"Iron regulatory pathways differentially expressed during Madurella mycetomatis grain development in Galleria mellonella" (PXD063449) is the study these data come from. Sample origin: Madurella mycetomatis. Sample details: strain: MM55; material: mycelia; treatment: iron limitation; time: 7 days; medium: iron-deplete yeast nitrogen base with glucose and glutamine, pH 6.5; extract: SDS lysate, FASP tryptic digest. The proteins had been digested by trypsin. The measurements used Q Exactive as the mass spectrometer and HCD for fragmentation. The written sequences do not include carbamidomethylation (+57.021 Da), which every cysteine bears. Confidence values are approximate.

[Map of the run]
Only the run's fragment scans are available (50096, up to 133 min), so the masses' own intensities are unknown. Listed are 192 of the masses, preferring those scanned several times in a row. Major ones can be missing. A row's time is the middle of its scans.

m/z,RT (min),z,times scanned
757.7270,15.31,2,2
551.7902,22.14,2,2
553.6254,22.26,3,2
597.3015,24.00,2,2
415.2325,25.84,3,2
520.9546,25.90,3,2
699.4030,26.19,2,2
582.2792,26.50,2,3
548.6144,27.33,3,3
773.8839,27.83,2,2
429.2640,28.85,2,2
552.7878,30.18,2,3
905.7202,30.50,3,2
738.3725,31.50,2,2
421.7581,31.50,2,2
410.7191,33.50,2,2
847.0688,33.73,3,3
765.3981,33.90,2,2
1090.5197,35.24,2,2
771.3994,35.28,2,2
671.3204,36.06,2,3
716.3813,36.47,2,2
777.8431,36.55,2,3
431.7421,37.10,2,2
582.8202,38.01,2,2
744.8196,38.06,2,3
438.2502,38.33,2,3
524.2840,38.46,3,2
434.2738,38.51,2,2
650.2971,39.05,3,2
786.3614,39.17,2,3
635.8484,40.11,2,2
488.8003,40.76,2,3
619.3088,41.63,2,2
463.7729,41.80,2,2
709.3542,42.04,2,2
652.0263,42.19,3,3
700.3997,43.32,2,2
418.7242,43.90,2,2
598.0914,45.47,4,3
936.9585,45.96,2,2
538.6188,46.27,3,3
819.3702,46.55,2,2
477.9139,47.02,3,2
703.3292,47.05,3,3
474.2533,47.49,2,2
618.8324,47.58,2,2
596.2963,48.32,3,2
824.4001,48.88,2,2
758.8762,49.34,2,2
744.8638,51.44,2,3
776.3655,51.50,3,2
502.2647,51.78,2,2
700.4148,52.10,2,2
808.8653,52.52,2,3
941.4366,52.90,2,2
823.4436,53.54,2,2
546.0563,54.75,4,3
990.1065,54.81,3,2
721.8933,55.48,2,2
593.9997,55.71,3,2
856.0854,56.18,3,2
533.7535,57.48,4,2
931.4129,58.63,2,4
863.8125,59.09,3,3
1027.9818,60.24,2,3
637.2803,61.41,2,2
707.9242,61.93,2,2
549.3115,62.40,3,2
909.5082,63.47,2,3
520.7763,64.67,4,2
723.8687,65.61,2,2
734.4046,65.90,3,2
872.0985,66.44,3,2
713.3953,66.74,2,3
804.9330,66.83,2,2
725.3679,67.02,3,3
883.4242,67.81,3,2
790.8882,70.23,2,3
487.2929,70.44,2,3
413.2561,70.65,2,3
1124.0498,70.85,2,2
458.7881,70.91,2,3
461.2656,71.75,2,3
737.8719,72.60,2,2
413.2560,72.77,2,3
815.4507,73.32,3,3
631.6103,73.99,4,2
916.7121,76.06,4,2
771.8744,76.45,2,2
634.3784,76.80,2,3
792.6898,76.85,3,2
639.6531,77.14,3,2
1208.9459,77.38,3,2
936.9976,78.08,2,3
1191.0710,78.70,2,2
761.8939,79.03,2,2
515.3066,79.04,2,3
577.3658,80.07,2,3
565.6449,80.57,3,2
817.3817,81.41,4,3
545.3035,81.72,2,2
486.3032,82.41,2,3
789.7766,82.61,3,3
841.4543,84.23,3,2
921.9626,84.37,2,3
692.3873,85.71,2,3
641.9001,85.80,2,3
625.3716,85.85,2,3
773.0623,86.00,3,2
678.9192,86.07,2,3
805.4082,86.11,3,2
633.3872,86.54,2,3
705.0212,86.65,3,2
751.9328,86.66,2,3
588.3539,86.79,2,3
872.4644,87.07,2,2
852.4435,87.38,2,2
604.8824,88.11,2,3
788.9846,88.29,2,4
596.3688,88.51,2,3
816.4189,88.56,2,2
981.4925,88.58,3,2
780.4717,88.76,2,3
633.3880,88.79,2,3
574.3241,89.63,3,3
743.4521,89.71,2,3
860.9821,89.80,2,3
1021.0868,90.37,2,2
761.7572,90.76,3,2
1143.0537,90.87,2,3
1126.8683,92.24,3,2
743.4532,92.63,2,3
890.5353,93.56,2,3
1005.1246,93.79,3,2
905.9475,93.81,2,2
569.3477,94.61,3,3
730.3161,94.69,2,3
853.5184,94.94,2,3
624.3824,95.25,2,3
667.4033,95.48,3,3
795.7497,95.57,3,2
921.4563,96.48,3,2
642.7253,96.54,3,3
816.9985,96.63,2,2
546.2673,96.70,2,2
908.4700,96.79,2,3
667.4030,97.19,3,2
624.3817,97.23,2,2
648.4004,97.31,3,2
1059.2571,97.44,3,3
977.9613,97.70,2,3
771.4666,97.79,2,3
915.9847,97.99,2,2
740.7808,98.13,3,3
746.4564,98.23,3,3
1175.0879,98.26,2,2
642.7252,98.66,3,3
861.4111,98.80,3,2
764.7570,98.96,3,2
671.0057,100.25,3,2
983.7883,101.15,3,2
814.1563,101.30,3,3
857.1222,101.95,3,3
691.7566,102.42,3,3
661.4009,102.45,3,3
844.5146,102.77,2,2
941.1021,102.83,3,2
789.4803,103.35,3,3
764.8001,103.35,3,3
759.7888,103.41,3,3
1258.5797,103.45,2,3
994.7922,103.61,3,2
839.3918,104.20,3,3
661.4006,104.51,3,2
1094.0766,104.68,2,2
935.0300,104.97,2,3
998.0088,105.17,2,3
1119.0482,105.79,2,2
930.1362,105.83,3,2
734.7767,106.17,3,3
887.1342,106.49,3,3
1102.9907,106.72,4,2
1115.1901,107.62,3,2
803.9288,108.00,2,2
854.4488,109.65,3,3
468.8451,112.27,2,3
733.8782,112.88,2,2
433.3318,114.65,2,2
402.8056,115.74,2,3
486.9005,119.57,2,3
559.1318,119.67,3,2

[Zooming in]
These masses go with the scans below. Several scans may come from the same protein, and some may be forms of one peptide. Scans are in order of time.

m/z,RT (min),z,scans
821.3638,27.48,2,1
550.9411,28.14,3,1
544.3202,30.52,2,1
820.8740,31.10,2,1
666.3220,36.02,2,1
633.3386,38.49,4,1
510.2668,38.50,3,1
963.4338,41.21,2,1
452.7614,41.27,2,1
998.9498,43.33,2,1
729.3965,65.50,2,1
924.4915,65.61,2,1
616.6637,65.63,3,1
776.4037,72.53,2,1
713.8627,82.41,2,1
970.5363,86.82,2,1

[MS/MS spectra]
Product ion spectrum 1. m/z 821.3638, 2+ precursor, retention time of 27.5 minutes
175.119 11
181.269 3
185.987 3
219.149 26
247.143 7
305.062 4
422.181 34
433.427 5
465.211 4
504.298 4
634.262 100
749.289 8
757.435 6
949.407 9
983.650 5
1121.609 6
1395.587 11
Ion assignments: 175.12 = y1 | 219.15 = a2 | 247.14 = b2 | 422.18 = y3 | 634.26 = y5 | 749.29 = y6 | 949.41 = y8 | 1395.59 = y13
Proposed sequence: FVSGSNTSLDPDSCR
Estimated probability: 0.90
Protein: Copper acquisition factor BIM1-like domain-containing protein (MMYC01_201828, A0A175WDS7)

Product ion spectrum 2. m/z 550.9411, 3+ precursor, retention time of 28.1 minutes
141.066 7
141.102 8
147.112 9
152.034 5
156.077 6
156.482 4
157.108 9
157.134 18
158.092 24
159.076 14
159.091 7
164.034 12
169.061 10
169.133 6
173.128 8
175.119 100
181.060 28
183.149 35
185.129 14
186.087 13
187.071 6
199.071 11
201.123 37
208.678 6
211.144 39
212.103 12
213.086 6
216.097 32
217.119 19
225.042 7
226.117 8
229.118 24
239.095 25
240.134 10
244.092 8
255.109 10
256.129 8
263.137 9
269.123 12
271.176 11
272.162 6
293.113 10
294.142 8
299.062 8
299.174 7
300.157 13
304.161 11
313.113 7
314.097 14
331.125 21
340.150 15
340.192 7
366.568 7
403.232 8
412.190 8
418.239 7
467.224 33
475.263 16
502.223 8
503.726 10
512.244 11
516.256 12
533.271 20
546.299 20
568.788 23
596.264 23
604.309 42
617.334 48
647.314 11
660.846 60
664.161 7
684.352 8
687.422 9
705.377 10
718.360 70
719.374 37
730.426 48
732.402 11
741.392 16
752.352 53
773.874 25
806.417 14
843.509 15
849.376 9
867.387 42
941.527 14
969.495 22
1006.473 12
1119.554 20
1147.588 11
Ion assignments: 157.11 = y1-H2O | 157.13 = int(LA-CO) | 158.09 = y1-NH3 | 175.12 = y1 | 185.13 = int(LA) | 199.07 = b2-NH3 | 201.12 = int(DL-CO) | 216.10 = b2 | 229.12 = int(DL) | 244.09 = int(QD) | 293.11 = int(EY) | 300.16 = int(DLA) | 304.16 = y2 | 313.11 = b3-H2O | 314.10 = b3-NH3 | 331.13 = b3 | 467.22 = y3 | 503.73 = y8-NH3++ | 512.24 = y8++ | 568.79 = y9++ | 596.26 = y4 | 604.31 = y10++ | 660.85 = y11++ | 718.36 = y12++ | 752.35 = y6 | 773.87 = y13-NH3++ | 849.38 = y7-H2O | 867.39 = y7 | 1119.55 = y9-NH3
Proposed sequence: SQDLALRDGVEYER
Estimated probability: 0.99
Protein: Probable enoyl-CoA hydratase, mitochondrial (MMYC01_204105, A0A175WBW3)

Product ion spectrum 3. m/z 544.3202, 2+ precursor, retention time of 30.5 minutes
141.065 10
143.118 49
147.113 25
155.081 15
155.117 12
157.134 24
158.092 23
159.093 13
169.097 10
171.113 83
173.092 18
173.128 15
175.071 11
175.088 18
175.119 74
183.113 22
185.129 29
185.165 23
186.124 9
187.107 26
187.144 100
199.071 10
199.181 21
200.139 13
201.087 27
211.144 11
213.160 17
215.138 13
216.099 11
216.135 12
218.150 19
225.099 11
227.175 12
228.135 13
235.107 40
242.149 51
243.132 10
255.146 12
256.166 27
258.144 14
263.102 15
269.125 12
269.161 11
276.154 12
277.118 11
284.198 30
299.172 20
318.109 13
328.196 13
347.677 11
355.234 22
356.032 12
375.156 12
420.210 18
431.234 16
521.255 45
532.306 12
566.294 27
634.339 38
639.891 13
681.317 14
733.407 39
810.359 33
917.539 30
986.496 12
Ion assignments: 143.12 = a2 | 147.11 = y1 | 171.11 = b2 | 242.15 = b3 | 256.17 = int(AAI) | 258.14 = y2-H2O | 276.15 = y2 | 284.20 = int(AIV) | 355.23 = b4 | 420.21 = y4 | 521.26 = y5 | 634.34 = y6 | 733.41 = y7
Proposed sequence: VAAIVLTGSEK
Estimated probability: 0.99
Protein: Probable enoyl-CoA hydratase, mitochondrial (MMYC01_204105, A0A175WBW3)

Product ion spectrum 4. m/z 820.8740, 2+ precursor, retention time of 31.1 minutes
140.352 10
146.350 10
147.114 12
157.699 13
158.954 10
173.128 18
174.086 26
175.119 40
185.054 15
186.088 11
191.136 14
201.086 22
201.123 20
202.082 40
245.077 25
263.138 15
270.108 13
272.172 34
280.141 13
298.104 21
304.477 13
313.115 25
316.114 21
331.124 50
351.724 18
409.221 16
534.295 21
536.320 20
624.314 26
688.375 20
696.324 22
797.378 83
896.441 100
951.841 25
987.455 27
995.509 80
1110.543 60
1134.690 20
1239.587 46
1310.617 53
Ion assignments: 173.13 = int(VT-CO) | 174.09 = a2 | 175.12 = y1 | 185.05 = b2-NH3 | 201.09 = int(EA) | 201.12 = int(VT) | 202.08 = b2 | 245.08 = int(ED) | 298.10 = int(AED-H2O) | 313.12 = b3-H2O | 316.11 = int(AED) | 331.12 = b3 | 409.22 = y3 | 696.32 = y6 | 797.38 = y7 | 896.44 = y8 | 995.51 = y9 | 1110.54 = y10 | 1239.59 = y11 | 1310.62 = y12
Proposed sequence: NSEAEDVVTGTEYAR
Estimated probability: 0.99
Protein: Uncharacterized protein (MMYC01_205036, A0A175W2A4)

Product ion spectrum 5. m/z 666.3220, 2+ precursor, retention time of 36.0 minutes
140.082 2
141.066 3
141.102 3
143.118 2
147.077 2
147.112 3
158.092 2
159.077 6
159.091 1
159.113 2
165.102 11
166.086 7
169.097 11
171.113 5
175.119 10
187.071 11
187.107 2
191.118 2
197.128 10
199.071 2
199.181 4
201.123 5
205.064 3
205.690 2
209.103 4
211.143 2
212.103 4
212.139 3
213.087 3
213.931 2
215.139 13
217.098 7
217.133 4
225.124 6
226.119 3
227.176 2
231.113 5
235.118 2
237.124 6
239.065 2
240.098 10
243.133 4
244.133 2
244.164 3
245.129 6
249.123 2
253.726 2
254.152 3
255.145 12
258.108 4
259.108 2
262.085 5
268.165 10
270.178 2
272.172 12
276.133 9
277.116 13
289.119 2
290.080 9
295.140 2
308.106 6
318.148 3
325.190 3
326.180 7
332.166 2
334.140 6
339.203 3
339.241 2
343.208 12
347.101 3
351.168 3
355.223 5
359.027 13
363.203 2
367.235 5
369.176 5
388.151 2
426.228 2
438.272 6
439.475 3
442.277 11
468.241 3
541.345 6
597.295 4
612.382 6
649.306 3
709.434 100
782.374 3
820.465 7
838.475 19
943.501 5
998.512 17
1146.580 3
Ion assignments: 141.10 = int(PA-CO) | 143.12 = int(AV-CO) | 158.09 = y1-NH3 | 159.08 = a2 | 169.10 = int(PA) | 171.11 = int(AV) | 175.12 = y1 | 187.07 = b2 | 249.12 = int(EF-CO) | 255.15 = y2-NH3 | 259.11 = int(EF-H2O) | 262.09 = int(CE-CO) | 268.17 = int(PAV) | 272.17 = y2 | 277.12 = int(EF) | 290.08 = int(CE) | 308.11 = int(FC) | 326.18 = y3-NH3 | 334.14 = b3 | 343.21 = y3 | 355.22 = y7++ | 367.24 = int(PAVV) | 438.27 = int(PAVVA) | 442.28 = y4 | 541.35 = y5 | 612.38 = y6 | 709.43 = y7 | 820.47 = y8-H2O | 838.48 = y8 | 998.51 = y9
Proposed sequence: GEFCEPAVVAPR
Estimated probability: 0.99
Protein: Copper acquisition factor BIM1-like domain-containing protein (MMYC01_201828, A0A175WDS7)

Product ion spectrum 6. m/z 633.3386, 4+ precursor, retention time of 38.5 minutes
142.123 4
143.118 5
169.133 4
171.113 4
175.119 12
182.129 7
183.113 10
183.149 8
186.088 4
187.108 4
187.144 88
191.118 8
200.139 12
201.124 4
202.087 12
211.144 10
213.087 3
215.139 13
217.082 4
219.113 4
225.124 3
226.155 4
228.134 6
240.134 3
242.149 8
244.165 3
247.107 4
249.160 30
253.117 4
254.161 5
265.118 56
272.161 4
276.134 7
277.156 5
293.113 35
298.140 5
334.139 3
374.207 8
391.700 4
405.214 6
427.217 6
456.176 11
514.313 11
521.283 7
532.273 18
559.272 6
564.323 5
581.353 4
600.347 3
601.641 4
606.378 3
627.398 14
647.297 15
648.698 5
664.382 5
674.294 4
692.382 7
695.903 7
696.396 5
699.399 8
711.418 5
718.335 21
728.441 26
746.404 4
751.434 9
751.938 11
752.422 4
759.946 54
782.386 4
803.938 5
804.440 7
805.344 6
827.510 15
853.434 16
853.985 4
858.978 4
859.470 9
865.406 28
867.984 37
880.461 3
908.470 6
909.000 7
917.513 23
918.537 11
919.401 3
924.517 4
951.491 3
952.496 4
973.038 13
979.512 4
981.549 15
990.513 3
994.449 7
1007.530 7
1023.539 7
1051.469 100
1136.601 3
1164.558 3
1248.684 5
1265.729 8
Ion assignments: 226.16 = y2-H2O | 244.17 = y2 | 265.12 = a2 | 293.11 = b2 | 405.21 = int(YIQ) | 456.18 = b3 | 514.31 = y4 | 564.32 = int(PRPGVG) | 627.40 = y5 | 711.42 = y13++ | 728.44 = y6 | 751.43 = y14-NH3++ | 751.94 = y14-NH3++ iso1 | 759.95 = y14++ | 827.51 = y7 | 858.98 = y16-H2O++ | 859.47 = y16-NH3++ | 865.41 = b7-H2O | 867.98 = y16++ | 909.00 = y17-NH3++ | 917.51 = y17++ | 973.04 = y18-NH3++ | 981.55 = y18++ | 994.45 = b8-H2O | 1265.73 = y12
Proposed sequence: YEYIQVSEPRPGVGQVTLNRPK
Estimated probability: 0.99
Protein: Probable enoyl-CoA hydratase, mitochondrial (MMYC01_204105, A0A175WBW3)

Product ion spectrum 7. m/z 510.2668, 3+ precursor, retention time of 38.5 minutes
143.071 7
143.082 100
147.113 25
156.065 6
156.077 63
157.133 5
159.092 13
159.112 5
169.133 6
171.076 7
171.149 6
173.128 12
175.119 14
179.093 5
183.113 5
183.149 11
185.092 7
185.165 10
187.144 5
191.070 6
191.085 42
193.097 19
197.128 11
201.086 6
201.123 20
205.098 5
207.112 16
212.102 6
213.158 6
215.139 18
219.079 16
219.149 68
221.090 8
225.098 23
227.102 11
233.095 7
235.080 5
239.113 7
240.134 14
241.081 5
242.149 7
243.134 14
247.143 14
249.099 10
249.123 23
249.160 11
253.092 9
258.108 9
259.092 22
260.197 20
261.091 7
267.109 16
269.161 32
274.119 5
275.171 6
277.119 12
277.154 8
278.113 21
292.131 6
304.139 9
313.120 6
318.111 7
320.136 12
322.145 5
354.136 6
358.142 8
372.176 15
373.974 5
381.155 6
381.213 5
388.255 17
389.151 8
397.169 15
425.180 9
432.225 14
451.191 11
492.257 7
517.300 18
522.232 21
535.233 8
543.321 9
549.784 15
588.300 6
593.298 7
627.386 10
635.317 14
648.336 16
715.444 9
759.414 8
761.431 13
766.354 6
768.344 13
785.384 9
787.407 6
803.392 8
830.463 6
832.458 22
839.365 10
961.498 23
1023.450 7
Ion assignments: 147.11 = y1 | 219.15 = a2 | 242.15 = int(GAL) | 247.14 = b2 | 258.11 = int(EGA) | 260.20 = y2 | 318.11 = int(MEG) | 381.21 = y7++ | 388.26 = y4 | 389.15 = int(MEGA) | 425.18 = int(SHEA) | 432.23 = b8-H2O++ | 451.19 = int(PSHE) | 517.30 = y5 | 522.23 = int(PSHEA) | 549.78 = y10++ | 593.30 = y11++ | 635.32 = int(PSHEAL) | 648.34 = y6 | 761.43 = y7 | 832.46 = y8 | 961.50 = y9
Proposed sequence: VFPSHEALMEGALK
Estimated probability: 0.99
Protein: Probable enoyl-CoA hydratase, mitochondrial (MMYC01_204105, A0A175WBW3)

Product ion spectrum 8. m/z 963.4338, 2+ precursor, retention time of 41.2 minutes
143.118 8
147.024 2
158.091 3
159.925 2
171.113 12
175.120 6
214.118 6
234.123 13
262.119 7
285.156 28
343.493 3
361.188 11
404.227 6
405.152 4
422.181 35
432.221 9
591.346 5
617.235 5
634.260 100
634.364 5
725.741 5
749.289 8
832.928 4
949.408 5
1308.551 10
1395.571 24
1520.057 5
Relative to scan 1, the neutral mass is about 284.14 Da heavier. Recurring here: scan 1's y1, y3, y5, y6, y8 and y13.
Ion assignments: 143.12 = a2 | 158.09 = y1-NH3 | 171.11 = b2 | 175.12 = y1 | 214.12 = int(VN) | 234.12 = int(NF-CO) | 262.12 = int(NF) | 285.16 = b3 | 361.19 = int(VNF) | 404.23 = a4 | 405.15 = y3-NH3 | 422.18 = y3 | 432.22 = b4 | 617.24 = y5-NH3 | 634.26 = y5 | 749.29 = y6 | 949.41 = y8 | 1308.55 = y12 | 1395.57 = y13
Proposed sequence: AVNFVSGSNTSLDPDSCR
Estimated probability: 0.99
Protein: Copper acquisition factor BIM1-like domain-containing protein (MMYC01_201828, A0A175WDS7)

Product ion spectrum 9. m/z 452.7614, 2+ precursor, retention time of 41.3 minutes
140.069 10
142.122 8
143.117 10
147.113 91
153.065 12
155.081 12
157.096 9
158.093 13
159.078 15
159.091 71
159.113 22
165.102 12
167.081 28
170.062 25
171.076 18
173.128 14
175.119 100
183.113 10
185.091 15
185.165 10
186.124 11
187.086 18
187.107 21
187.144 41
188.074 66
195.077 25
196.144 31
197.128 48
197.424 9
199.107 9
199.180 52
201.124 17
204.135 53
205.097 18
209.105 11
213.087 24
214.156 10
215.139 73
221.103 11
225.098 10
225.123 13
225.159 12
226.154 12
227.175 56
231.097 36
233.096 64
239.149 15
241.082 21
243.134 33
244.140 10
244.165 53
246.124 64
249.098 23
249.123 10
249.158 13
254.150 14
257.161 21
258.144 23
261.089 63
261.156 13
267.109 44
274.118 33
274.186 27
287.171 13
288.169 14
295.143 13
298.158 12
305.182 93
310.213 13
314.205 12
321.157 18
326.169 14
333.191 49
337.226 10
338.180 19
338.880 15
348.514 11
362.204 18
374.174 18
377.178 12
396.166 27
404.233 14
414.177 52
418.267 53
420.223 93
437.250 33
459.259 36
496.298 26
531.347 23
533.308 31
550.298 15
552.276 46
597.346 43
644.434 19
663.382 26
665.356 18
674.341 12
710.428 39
Ion assignments: 147.11 = y1 | 186.12 = y2-H2O | 187.11 = y2-NH3 | 201.12 = y4-NH3++ | 204.14 = y2 | 233.10 = a2 | 261.09 = b2 | 287.17 = y3-H2O | 305.18 = y3 | 314.21 = y6-NH3++ | 374.17 = b3 | 418.27 = y4 | 531.35 = y5 | 644.43 = y6
Proposed sequence: MELILTGK
Estimated probability: 0.99
Protein: Probable enoyl-CoA hydratase, mitochondrial (MMYC01_204105, A0A175WBW3)

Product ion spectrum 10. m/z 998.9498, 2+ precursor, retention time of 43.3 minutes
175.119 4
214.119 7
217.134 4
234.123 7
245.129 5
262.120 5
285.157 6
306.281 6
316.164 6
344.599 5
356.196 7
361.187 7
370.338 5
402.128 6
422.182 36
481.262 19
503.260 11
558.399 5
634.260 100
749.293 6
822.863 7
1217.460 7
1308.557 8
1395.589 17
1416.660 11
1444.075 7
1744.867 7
Against scan 8, this peptide measures about 71.03 Da heavier. The peaks in common include scan 8's y1, y3, y5, y6, y12 and y13. Moved by the same mass: scan 8's b3 to 356.20 (b4 here), b4 to 503.26 (b5 here).
Ion assignments: 175.12 = y1 | 214.12 = int(VN) | 234.12 = int(NF-CO) | 262.12 = int(NF) | 285.16 = int(AVN) | 356.20 = b4 | 361.19 = int(VNF) | 422.18 = y3 | 503.26 = b5 | 634.26 = y5 | 749.29 = y6 | 1308.56 = y12 | 1395.59 = y13
Proposed sequence: AAVNFVSGSNTSLDPDSCR
Estimated probability: 0.90
Protein: Copper acquisition factor BIM1-like domain-containing protein (MMYC01_201828, A0A175WDS7)

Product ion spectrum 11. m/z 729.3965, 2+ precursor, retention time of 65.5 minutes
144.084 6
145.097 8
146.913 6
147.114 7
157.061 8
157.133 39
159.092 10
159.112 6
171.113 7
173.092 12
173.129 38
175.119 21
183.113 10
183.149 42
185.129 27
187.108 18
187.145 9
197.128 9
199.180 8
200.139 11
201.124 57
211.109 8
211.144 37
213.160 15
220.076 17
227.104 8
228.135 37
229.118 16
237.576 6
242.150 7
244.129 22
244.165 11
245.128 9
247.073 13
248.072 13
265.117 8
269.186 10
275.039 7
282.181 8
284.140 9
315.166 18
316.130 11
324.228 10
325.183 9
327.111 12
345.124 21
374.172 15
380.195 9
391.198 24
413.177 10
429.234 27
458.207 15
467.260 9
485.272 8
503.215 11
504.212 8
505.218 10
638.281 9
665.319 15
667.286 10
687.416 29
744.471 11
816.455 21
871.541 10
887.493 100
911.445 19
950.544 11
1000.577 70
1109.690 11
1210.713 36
Ion assignments: 175.12 = y1 | 220.08 = a2 | 248.07 = b2 | 324.23 = int(PLI) | 327.11 = b3-H2O | 345.12 = b3 | 458.21 = b4 | 687.42 = y6 | 816.46 = y7 | 887.49 = y8 | 1000.58 = y9 | 1210.71 = y11
Proposed sequence: CSPLIAELNTALR
Estimated probability: 0.90
Protein: Probable enoyl-CoA hydratase, mitochondrial (MMYC01_204105, A0A175WBW3)

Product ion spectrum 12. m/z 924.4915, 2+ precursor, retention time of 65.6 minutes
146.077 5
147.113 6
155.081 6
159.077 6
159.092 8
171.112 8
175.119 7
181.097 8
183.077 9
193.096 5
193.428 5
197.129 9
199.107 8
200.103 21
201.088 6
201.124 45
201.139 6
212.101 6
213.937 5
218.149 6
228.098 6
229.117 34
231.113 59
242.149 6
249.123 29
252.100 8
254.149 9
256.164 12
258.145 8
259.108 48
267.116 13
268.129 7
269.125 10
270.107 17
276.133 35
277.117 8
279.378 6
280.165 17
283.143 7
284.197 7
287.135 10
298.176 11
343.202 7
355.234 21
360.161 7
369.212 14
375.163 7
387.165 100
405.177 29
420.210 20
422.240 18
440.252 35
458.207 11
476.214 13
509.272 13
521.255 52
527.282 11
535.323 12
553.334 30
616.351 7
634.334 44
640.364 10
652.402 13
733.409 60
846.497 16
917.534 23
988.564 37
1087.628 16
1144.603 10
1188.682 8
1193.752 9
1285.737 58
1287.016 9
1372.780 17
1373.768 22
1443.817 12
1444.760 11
Compared with scan 3, this peptide measures about 760.34 Da heavier. The peaks in common include that scan's y1, y4, y5, y6 and y7.
Ion assignments: 147.11 = y1 | 159.08 = int(AS) | 171.11 = int(VA) | 181.10 = int(PT-H2O) | 199.11 = int(PT) | 200.10 = int(QA) | 201.12 = int(TV) | 242.15 = int(VAA) | 249.12 = a2 | 256.16 = int(AAI) | 258.15 = y2-H2O | 259.11 = b2-H2O | 269.13 = int(QAS-H2O) | 276.13 = int(FQ) | 277.12 = b2 | 280.17 = int(PTV-H2O) | 284.20 = int(AIV) | 287.14 = int(QAS) | 298.18 = int(PTV) | 355.23 = int(VAAI) | 369.21 = int(PTVA) | 387.17 = b3-H2O | 405.18 = b3 | 420.21 = y4 | 440.25 = int(PTVAA) | 458.21 = b4-H2O | 476.21 = b4 | 521.26 = y5 | 535.32 = y11-H2O++ | 553.33 = int(PTVAAI) | 634.33 = y6 | 733.41 = y7 | 846.50 = y8 | 917.53 = y9 | 988.56 = y10 | 1087.63 = y11 | 1188.68 = y12 | 1285.74 = y13 | 1372.78 = y14 | 1443.82 = y15
Proposed sequence: EFQASPTVAAIVLTGSEK
Estimated probability: 0.99
Protein: Probable enoyl-CoA hydratase, mitochondrial (MMYC01_204105, A0A175WBW3)

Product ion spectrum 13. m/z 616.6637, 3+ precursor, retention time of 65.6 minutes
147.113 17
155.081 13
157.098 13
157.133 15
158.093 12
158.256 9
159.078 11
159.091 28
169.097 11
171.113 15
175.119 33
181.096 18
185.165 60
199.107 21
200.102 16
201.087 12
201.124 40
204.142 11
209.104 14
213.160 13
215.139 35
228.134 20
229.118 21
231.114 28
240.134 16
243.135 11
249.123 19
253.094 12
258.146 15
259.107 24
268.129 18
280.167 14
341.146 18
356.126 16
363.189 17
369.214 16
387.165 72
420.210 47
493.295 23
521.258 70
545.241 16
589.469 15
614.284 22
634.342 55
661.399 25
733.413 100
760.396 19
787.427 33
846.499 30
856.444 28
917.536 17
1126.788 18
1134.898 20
The same neutral mass as scan 12, at another charge and at about the same time. Recurring here: scan 12's y1, y4, y5, y6, y7, y8 and y9.
Ion assignments: 147.11 = y1 | 249.12 = a2 | 258.15 = y2-H2O | 259.11 = b2-H2O | 363.19 = y3 | 369.21 = int(PTVA) | 387.17 = b3-H2O | 420.21 = y4 | 521.26 = y5 | 545.24 = b5-H2O | 634.34 = y6 | 733.41 = y7 | 846.50 = y8 | 917.54 = y9
Proposed sequence: EFQASPTVAAIVLTGSEK
Estimated probability: 0.90
Protein: Probable enoyl-CoA hydratase, mitochondrial (MMYC01_204105, A0A175WBW3)

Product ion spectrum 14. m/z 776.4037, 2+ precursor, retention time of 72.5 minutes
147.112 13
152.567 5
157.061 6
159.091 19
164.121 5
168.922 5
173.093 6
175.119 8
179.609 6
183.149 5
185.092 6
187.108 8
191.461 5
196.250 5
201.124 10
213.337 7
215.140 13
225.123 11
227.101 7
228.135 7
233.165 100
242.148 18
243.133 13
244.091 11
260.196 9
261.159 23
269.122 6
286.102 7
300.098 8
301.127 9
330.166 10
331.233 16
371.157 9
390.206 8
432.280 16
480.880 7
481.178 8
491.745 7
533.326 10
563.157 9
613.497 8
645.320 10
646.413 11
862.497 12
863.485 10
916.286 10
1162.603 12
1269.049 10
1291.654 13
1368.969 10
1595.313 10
Ion assignments: 147.11 = y1 | 159.09 = imm(W) | 173.09 = int(TA) | 215.14 = int(LT) | 225.12 = int(IE-H2O) | 233.17 = a2 | 243.13 = int(IE) | 244.09 = int(EN) | 260.20 = y2 | 261.16 = b2 | 301.13 = int(NW) | 330.17 = int(SEL) | 331.23 = y3 | 390.21 = b3 | 432.28 = y4 | 533.33 = y5 | 646.41 = y6 | 862.50 = y8 | 1162.60 = y10 | 1291.65 = y11
Proposed sequence: FIENWSELTTALK
Estimated probability: 0.99
Protein: Probable enoyl-CoA hydratase, mitochondrial (MMYC01_204105, A0A175WBW3)

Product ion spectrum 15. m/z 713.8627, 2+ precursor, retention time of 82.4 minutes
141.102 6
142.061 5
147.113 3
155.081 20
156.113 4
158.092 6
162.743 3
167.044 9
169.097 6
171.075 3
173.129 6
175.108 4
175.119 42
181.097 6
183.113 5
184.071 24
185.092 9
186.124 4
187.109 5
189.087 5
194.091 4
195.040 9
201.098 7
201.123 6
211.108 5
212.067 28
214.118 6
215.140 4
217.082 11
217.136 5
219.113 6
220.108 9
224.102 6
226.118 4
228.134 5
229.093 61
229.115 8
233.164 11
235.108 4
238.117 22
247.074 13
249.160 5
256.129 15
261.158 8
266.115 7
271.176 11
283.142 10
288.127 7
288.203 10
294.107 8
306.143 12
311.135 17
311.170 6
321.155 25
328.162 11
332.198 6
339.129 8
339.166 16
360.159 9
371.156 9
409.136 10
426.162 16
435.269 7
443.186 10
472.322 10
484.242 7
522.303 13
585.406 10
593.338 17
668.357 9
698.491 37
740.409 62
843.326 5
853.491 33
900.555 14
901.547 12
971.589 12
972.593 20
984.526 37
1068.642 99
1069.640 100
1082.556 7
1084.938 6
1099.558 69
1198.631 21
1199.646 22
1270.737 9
Ion assignments: no ion series assigned
Proposed sequence: none found

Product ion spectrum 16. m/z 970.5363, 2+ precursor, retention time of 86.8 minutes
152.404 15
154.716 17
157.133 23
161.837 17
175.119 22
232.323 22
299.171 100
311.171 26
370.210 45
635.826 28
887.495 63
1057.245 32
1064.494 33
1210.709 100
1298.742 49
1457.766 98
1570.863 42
Relative to scan 11, the neutral mass is about 482.28 Da heavier. Recurring here: that scan's y1, y8 and y11.
Ion assignments: 157.13 = a2 | 175.12 = y1 | 299.17 = b3 | 370.21 = b4 | 887.50 = y8 | 1210.71 = y11 | 1457.77 = y13 | 1570.86 = y14
Proposed sequence: ALNALCSPLIAELNTALR
Estimated probability: 0.90
Protein: Probable enoyl-CoA hydratase, mitochondrial (MMYC01_204105, A0A175WBW3)

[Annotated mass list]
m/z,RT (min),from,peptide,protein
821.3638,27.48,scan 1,FVSGSNTSLDPDSCR,Copper acquisition factor BIM1-like domain-containing protein (A0A175WDS7)
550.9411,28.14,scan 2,SQDLALRDGVEYER,"Probable enoyl-CoA hydratase, mitochondrial (A0A175WBW3)"
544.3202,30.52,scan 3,VAAIVLTGSEK,"Probable enoyl-CoA hydratase, mitochondrial (A0A175WBW3)"
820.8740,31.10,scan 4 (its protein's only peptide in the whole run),NSEAEDVVTGTEYAR,Uncharacterized protein (A0A175W2A4) (rests on one peptide)
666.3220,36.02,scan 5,GEFCEPAVVAPR,Copper acquisition factor BIM1-like domain-containing protein (A0A175WDS7)
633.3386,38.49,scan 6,YEYIQVSEPRPGVGQVTLNRPK,"Probable enoyl-CoA hydratase, mitochondrial (A0A175WBW3)"
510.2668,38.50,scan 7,VFPSHEALMEGALK,"Probable enoyl-CoA hydratase, mitochondrial (A0A175WBW3)"
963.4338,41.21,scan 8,AVNFVSGSNTSLDPDSCR,Copper acquisition factor BIM1-like domain-containing protein (A0A175WDS7)
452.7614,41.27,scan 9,MELILTGK,"Probable enoyl-CoA hydratase, mitochondrial (A0A175WBW3)"
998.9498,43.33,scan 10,AAVNFVSGSNTSLDPDSCR,Copper acquisition factor BIM1-like domain-containing protein (A0A175WDS7)
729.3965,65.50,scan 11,CSPLIAELNTALR,"Probable enoyl-CoA hydratase, mitochondrial (A0A175WBW3)"
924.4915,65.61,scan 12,EFQASPTVAAIVLTGSEK,"Probable enoyl-CoA hydratase, mitochondrial (A0A175WBW3)"
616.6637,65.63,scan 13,EFQASPTVAAIVLTGSEK,"Probable enoyl-CoA hydratase, mitochondrial (A0A175WBW3)"
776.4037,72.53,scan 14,FIENWSELTTALK,"Probable enoyl-CoA hydratase, mitochondrial (A0A175WBW3)"
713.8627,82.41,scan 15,unknown,-
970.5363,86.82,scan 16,ALNALCSPLIAELNTALR,"Probable enoyl-CoA hydratase, mitochondrial (A0A175WBW3)"

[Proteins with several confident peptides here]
- Scans 1, 5, 8 and 10: 4 peptides of Copper acquisition factor BIM1-like domain-containing protein (MMYC01_201828, A0A175WDS7). These scans cover residues 105-116 and 140-158 of its 219 residues.
- Scans 2, 3, 6, 7, 9, 11, 12, 13, 14 and 16: 9 peptides of Probable enoyl-CoA hydratase, mitochondrial (MMYC01_204105, A0A175WBW3). These scans cover residues 43-100, 124-136, 198-205, 221-234 and 257-270 of its 300 residues.